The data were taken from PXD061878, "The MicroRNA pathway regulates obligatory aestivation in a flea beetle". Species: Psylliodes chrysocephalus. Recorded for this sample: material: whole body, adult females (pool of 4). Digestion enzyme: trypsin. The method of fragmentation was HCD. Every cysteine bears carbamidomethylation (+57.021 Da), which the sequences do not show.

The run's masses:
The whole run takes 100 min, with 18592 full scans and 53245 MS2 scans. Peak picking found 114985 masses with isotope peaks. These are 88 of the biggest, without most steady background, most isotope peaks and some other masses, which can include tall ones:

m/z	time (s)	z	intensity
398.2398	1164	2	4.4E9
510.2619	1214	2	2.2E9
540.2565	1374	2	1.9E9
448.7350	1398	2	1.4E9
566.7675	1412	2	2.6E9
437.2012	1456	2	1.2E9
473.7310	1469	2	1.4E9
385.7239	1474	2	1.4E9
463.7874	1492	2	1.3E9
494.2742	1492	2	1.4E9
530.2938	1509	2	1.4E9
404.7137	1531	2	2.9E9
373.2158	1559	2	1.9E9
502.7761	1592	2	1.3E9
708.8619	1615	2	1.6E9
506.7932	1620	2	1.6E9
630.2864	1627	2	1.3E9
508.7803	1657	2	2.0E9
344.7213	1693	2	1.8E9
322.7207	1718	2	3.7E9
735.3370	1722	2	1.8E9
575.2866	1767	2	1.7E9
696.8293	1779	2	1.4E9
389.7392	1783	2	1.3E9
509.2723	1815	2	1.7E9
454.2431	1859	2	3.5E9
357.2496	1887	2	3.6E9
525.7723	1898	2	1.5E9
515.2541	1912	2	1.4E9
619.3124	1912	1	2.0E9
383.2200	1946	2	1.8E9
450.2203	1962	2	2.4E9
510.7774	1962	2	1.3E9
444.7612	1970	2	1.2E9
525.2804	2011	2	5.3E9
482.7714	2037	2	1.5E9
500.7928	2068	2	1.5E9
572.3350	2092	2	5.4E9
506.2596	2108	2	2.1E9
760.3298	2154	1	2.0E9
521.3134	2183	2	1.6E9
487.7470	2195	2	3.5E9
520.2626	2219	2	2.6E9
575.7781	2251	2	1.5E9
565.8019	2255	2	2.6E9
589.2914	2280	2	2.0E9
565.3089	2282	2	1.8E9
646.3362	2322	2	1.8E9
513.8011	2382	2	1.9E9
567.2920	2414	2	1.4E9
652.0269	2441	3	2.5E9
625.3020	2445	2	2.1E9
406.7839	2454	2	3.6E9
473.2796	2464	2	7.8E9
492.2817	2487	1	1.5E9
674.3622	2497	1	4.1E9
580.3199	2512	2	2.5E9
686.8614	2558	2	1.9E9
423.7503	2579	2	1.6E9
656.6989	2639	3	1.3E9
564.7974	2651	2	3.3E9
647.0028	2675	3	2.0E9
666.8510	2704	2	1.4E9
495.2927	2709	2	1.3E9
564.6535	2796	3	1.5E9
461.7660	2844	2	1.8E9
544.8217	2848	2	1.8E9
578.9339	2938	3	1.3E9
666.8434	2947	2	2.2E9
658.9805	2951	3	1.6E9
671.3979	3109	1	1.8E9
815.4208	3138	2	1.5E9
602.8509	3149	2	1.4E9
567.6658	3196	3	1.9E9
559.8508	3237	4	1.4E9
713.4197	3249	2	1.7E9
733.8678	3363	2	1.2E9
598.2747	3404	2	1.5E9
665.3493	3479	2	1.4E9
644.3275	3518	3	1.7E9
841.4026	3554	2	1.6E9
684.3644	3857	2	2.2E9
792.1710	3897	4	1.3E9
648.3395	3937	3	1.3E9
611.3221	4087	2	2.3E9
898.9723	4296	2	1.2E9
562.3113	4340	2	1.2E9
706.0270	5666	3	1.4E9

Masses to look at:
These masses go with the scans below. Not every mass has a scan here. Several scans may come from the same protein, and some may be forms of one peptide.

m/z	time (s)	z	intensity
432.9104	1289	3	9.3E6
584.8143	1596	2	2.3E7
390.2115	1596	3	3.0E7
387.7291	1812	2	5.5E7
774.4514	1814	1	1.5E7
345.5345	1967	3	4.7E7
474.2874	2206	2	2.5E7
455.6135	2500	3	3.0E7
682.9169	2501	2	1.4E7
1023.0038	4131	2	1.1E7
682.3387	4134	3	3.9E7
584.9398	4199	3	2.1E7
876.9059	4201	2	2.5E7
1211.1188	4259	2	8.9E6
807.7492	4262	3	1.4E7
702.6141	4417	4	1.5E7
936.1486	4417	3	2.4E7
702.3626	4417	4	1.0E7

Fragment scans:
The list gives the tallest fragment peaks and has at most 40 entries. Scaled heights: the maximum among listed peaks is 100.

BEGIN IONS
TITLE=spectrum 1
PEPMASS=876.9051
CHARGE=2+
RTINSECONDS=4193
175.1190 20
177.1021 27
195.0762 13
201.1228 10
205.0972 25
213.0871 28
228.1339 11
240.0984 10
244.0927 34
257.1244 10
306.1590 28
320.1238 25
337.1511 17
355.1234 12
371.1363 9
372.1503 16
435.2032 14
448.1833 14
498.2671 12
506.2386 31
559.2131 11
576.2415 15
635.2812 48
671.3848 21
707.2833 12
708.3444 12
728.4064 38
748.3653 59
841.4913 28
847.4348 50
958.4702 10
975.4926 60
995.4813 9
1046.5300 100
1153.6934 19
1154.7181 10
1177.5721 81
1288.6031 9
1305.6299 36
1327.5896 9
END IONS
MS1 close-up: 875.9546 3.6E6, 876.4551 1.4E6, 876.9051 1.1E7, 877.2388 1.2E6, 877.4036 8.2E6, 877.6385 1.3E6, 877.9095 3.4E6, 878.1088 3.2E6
Ion assignments:
  175.1190 y1
  177.1021 a2
  205.0972 b2
  228.1339 int QV
  244.0927 int DQ
  257.1244 int QQ
  306.1590 y2
  320.1238 b3
  372.1503 int DQQ
  435.2032 y3
  448.1833 b4
  506.2386 y4
  559.2131 b5-17
  576.2415 b5
  635.2812 y5
  707.2833 b6
  708.3444 y12-18^2
  748.3653 y6
  847.4348 y7
  958.4702 y8-17
  975.4926 y8
  1046.5300 y9
  1177.5721 y10
  1288.6031 y11-17
  1305.6299 y11
Sequence: GFDQQMAQVIEAEMR (99%)

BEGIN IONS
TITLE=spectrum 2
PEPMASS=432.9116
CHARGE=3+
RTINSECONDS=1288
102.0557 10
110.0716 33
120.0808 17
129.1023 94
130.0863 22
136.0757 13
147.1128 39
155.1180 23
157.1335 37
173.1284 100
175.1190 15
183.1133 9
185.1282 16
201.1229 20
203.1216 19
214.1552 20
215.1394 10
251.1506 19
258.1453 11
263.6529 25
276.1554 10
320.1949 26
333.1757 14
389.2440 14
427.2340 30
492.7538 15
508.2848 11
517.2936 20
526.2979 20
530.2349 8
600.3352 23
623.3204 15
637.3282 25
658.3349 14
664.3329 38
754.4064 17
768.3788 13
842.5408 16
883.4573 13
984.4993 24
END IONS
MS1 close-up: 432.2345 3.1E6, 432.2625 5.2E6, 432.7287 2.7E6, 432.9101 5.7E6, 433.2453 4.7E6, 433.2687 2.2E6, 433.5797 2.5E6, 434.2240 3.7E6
Ion assignments:
  102.0557 imm. E
  110.0716 imm. H
  129.1023 y1-18
  130.0863 y1-17
  147.1128 y1
  183.1133 b2-17
  258.1453 y2-18
  263.6529 y4^2
  276.1554 y2
  320.1949 y5^2
  389.2440 y3
  427.2340 p-17^3
  492.7538 y8^2
  508.2848 y4-18
  526.2979 y4
  658.3349 b6
  754.4064 y6
  883.4573 y7
  984.4993 y8
Sequence: KALTEDLHLEK (99%)

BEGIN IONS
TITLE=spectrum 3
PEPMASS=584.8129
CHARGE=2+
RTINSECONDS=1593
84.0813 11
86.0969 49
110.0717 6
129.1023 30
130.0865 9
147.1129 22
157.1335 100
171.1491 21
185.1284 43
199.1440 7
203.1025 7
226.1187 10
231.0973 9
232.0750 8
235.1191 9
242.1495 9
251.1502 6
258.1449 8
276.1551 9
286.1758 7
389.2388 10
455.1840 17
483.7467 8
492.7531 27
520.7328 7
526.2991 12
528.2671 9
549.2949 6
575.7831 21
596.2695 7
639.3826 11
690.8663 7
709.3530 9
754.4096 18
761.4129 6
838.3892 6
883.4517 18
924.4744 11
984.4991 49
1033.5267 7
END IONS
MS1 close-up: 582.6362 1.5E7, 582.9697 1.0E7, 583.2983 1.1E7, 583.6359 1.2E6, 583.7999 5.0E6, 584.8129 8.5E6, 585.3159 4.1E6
Compared with scan 2, this peptide measures about 128.10 Da lighter. Shared peaks include scan 2's y1, y2, y3, y4, y6, y7, y8 and y8^2.
Ion assignments:
  84.0813 imm. K-17
  86.0969 imm. L/I
  110.0717 imm. H
  129.1023 y1-18
  130.0865 y1-17
  147.1129 y1
  157.1335 a2
  185.1284 b2
  203.1025 int TE-28
  231.0973 int TE
  251.1502 int LH
  258.1449 y2-18
  276.1551 y2
  286.1758 b3
  389.2388 y3
  483.7467 y8-18^2
  492.7531 y8^2
  526.2991 y4
  549.2949 y9^2
  639.3826 y5
  754.4096 y6
  883.4517 y7
  984.4991 y8
Sequence: ALTEDLHLEK (99%)

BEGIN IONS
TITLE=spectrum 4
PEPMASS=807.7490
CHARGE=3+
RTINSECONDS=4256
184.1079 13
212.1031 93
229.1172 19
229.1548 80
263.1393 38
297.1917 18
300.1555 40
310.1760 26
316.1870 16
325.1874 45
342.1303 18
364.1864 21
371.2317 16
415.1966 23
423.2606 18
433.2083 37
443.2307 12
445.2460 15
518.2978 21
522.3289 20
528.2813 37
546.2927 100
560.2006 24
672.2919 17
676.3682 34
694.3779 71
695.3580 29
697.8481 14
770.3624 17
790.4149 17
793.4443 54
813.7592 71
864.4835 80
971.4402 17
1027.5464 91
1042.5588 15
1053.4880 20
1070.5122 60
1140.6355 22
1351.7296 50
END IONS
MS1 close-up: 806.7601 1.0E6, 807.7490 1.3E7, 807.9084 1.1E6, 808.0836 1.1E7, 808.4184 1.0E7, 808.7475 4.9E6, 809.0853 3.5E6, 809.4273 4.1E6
Ion assignments:
  184.1079 int PN-28
  212.1031 int PN
  229.1172 b2
  300.1555 b3
  310.1760 y2
  325.1874 int PNI
  423.2606 y3
  522.3289 y4
  676.3682 y12^2
  694.3779 y6
  770.3624 b7
  793.4443 y7
  864.4835 y8
  971.4402 b9
  1027.5464 y9
  1053.4880 b10-17
  1070.5122 b10
  1140.6355 y10
  1351.7296 y12
Sequence: IDAVNEQSNVPNIYAVGDVLYK (99%)

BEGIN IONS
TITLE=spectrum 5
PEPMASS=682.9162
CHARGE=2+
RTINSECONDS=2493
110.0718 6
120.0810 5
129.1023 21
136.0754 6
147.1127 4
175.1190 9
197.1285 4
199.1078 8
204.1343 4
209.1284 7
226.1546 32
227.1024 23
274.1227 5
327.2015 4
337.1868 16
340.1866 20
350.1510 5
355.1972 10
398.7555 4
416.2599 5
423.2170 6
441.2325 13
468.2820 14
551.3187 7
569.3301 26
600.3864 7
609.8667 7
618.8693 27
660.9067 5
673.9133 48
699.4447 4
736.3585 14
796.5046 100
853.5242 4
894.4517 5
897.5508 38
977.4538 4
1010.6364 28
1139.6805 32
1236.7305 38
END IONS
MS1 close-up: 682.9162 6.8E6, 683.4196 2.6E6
Ion assignments:
  175.1190 y1
  197.1285 int PV
  199.1078 int TP
  209.1284 b2-17
  226.1546 b2
  227.1024 int PE
  327.2015 a3
  337.1868 b3-18
  340.1866 int PEL
  355.1972 b3
  398.7555 y8^2
  416.2599 y4
  441.2325 int PELT
  468.2820 b4
  551.3187 b5-18
  569.3301 b5
  600.3864 y6
  609.8667 y12-18^2
  618.8693 y12^2
  673.9133 p-18^2
  699.4447 y7
  796.5046 y8
  897.5508 y9
  1010.6364 y10
  1139.6805 y11
  1236.7305 y12
Sequence: KPELTPVAILAGR (99%)

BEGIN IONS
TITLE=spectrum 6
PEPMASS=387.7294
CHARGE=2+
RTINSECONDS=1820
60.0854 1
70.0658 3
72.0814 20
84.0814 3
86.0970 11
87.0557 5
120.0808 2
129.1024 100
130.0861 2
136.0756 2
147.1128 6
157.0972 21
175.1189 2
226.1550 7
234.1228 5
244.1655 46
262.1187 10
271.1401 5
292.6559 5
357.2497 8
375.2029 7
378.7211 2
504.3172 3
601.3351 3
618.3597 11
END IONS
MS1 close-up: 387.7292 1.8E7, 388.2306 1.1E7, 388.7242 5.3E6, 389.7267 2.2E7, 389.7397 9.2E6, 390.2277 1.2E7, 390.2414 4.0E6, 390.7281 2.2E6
Ion assignments:
  70.0658 imm. P
  72.0814 imm. V
  84.0814 imm. K-17
  86.0970 imm. L/I
  87.0557 imm. N
  120.0808 imm. F
  129.1024 a2
  130.0861 y1-17
  147.1128 y1
  157.0972 b2
  226.1550 y2-18
  234.1228 int NF-28
  244.1655 y2
  262.1187 int NF
  271.1401 b3
  357.2497 y3
  375.2029 int NFL
  378.7211 p-18^2
  504.3172 y4
  601.3351 y5-17
  618.3597 y5
Sequence: GVNFLPK (99%)

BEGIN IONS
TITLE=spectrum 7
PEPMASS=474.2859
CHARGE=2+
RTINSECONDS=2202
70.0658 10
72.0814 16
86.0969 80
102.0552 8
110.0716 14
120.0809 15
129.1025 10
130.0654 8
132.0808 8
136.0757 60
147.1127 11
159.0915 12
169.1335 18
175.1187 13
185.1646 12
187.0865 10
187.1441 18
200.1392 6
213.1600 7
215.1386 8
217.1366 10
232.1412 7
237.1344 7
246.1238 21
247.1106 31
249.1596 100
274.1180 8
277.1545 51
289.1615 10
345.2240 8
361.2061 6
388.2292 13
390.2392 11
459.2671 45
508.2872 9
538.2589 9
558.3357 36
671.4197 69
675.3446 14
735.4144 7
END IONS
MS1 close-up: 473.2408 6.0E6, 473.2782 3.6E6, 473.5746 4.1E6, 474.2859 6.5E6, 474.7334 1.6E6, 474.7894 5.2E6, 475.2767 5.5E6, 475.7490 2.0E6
Ion assignments:
  72.0814 imm. V
  86.0969 imm. L/I
  136.0757 imm. Y
  175.1187 y1
  185.1646 int LV-28
  213.1600 int LV
  232.1412 y2
  249.1596 a2
  277.1545 b2
  289.1615 y3
  388.2292 y4
  390.2392 b3
  459.2671 y5
  558.3357 y6
  671.4197 y7
Sequence: YILVAVGGR (99%)

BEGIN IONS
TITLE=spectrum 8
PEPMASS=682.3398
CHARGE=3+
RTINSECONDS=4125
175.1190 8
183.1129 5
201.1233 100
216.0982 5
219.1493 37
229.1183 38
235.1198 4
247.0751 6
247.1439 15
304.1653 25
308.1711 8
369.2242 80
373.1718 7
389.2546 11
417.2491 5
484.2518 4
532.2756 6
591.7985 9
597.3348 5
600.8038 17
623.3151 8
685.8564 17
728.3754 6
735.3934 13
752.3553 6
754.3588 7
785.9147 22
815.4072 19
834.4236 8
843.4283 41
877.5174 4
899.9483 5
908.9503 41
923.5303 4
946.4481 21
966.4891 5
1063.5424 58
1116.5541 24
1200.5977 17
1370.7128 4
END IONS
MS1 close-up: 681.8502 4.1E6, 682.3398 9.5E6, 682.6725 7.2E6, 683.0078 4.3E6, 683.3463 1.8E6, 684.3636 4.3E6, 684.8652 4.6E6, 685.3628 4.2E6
Ion assignments:
  175.1190 y1
  201.1233 a2
  229.1183 b2
  235.1198 int HP
  247.0751 int MD
  308.1711 int GIH
  373.1718 int DTVG
  532.2756 y9^2
  591.7985 y10-18^2
  600.8038 y10^2
  685.8564 y12^2
  735.3934 y13^2
  752.3553 y6
  785.9147 y14^2
  834.4236 y15-18^2
  843.4283 y15^2
  899.9483 y16-18^2
  908.9503 y16^2
  966.4891 y8
  1063.5424 y9
  1200.5977 y10
  1370.7128 y12
Sequence: DLMDTVGIHPTIAEEFTR (98%)
Probable co-eluting peptide: FVGLMSMIDPPR, charge 2, m/z 681.85; its peaks: b2 247.1439, b3 304.1653, y3 369.2242, b4 417.2491, y4 484.2518, y5 597.3348, y6 728.3754, y7 815.4072, y8 946.4481, y10 1116.5541

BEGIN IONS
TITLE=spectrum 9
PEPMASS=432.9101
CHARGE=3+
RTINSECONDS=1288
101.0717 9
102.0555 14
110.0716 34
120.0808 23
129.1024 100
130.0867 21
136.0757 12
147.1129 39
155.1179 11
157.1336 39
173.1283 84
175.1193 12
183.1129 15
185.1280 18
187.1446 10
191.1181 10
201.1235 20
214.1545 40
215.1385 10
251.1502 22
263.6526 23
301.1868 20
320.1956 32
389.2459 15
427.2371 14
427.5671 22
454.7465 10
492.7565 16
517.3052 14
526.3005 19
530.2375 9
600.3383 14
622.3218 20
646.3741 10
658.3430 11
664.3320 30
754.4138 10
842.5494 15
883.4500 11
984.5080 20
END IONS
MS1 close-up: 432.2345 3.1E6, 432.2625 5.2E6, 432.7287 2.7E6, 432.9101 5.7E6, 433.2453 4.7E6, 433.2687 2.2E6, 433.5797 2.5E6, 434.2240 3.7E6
Same precursor as scan 2 and at about the same time. Shared peaks include that scan's y3, y4, y4^2, y5^2, y6, y7, y8 and y8^2.
Ion assignments:
  102.0555 imm. E
  110.0716 imm. H
  129.1024 y1-18
  130.0867 y1-17
  147.1129 y1
  183.1129 b2-17
  263.6526 y4^2
  320.1956 y5^2
  389.2459 y3
  427.2371 p-17^3
  454.7465 b8^2
  492.7565 y8^2
  526.3005 y4
  658.3430 b6
  754.4138 y6
  883.4500 y7
  984.5080 y8
Sequence: KALTEDLHLEK (99%)

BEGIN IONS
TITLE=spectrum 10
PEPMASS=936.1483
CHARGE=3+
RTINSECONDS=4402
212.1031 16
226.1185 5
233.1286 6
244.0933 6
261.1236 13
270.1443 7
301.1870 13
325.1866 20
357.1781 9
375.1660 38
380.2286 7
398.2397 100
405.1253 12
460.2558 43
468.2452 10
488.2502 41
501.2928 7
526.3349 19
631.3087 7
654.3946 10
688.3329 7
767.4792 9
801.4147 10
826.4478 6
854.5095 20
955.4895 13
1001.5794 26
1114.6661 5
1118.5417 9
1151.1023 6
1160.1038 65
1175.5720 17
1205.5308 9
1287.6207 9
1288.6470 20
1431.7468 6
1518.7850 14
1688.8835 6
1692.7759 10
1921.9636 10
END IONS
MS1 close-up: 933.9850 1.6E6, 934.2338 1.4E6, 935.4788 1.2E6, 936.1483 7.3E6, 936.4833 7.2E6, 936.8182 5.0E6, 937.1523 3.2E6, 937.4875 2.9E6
Ion assignments:
  212.1031 int PN
  226.1185 int PGA
  233.1286 a2
  261.1236 b2
  301.1870 y3
  325.1866 int PNI
  375.1660 b3
  380.2286 y4-18
  398.2397 y4
  405.1253 int SSDD
  460.2558 a4
  468.2452 int PGALE
  488.2502 b4
  501.2928 y9^2
  526.3349 y5
  631.3087 int PGALEY
  654.3946 y6
  767.4792 y7
  826.4478 b8
  854.5095 y8
  955.4895 b9
  1001.5794 y9
  1114.6661 y10
  1118.5417 b10
  1151.1023 y22-18^2
  1160.1038 y22^2
  1175.5720 b11
  1288.6470 b12
  1431.7468 y13
  1518.7850 y14
  1688.8835 y16
  1692.7759 b16
Sequence: YPNIPGALEYGISSDDIFSLQKPPGK (95%)

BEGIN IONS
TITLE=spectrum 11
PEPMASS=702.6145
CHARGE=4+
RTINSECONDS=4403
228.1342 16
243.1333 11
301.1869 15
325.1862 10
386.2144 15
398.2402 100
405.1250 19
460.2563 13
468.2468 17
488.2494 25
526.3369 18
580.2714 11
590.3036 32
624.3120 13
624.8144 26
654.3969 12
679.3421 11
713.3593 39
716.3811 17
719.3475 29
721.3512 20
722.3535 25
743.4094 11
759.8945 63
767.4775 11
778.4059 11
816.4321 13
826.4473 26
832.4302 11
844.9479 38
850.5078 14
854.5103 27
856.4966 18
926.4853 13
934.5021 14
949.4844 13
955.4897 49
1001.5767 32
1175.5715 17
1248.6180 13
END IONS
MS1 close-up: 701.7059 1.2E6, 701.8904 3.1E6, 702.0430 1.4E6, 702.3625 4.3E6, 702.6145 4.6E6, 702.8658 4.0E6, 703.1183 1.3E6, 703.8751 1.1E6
Ion assignments:
  228.1342 int NI
  243.1333 int LE
  301.1869 y3
  325.1862 int PNI
  398.2402 y4
  405.1250 int SSDD
  460.2563 a4
  468.2468 int PGALE
  488.2494 b4
  526.3369 y5
  624.3120 b6-18
  654.3969 y6
  713.3593 b7
  716.3811 y13^2
  759.8945 y14^2
  767.4775 y7
  816.4321 y15^2
  826.4473 b8
  844.9479 y16^2
  854.5103 y8
  926.4853 y17^2
  955.4897 b9
  1001.5767 y9
  1175.5715 b11
Sequence: YPNIPGALEYGISSDDIFSLQKPPGK isolated at M+1 (98%)

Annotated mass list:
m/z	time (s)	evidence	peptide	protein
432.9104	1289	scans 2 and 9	KALTEDLHLEK	thioredoxin-disulfide reductase (NADPH) (A0A9P0GGZ1)
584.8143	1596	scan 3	ALTEDLHLEK	thioredoxin-disulfide reductase (NADPH) (A0A9P0GGZ1)
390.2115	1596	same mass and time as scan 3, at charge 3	ALTEDLHLEK	thioredoxin-disulfide reductase (NADPH) (A0A9P0GGZ1)
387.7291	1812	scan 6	GVNFLPK	thioredoxin-disulfide reductase (NADPH) (A0A9P0GGZ1)
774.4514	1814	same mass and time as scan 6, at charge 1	GVNFLPK	thioredoxin-disulfide reductase (NADPH) (A0A9P0GGZ1)
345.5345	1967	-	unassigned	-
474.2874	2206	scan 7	YILVAVGGR	thioredoxin-disulfide reductase (NADPH) (A0A9P0GGZ1)
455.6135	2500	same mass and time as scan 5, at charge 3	KPELTPVAILAGR	thioredoxin-disulfide reductase (NADPH) (A0A9P0GGZ1)
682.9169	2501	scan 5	KPELTPVAILAGR	thioredoxin-disulfide reductase (NADPH) (A0A9P0GGZ1)
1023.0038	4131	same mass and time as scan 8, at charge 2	DLMDTVGIHPTIAEEFTR	thioredoxin-disulfide reductase (NADPH) (A0A9P0GGZ1)
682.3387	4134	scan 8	DLMDTVGIHPTIAEEFTR	thioredoxin-disulfide reductase (NADPH) (A0A9P0GGZ1)
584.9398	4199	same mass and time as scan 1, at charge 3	GFDQQMAQVIEAEMR	thioredoxin-disulfide reductase (NADPH) (A0A9P0GGZ1)
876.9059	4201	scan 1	GFDQQMAQVIEAEMR	thioredoxin-disulfide reductase (NADPH) (A0A9P0GGZ1)
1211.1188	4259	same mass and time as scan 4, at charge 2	IDAVNEQSNVPNIYAVGDVLYK	thioredoxin-disulfide reductase (NADPH) (A0A9P0GGZ1)
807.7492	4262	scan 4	IDAVNEQSNVPNIYAVGDVLYK	thioredoxin-disulfide reductase (NADPH) (A0A9P0GGZ1)
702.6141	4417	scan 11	YPNIPGALEYGISSDDIFSLQKPPGK isolated at M+1	thioredoxin-disulfide reductase (NADPH) (A0A9P0GGZ1)
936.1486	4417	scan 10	YPNIPGALEYGISSDDIFSLQKPPGK	thioredoxin-disulfide reductase (NADPH) (A0A9P0GGZ1)
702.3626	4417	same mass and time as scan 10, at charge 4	YPNIPGALEYGISSDDIFSLQKPPGK	thioredoxin-disulfide reductase (NADPH) (A0A9P0GGZ1)

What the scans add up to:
- Scans 1, 2, 3, 4, 5, 6, 7, 8, 9, 10 and 11: 9 peptides of thioredoxin-disulfide reductase (NADPH) (PSYICH_LOCUS8574, A0A9P0GGZ1). These scans cover residues 202-210, 213-238, 273-287, 290-296, 336-346, 358-392 and 505-522 of its 540 residues.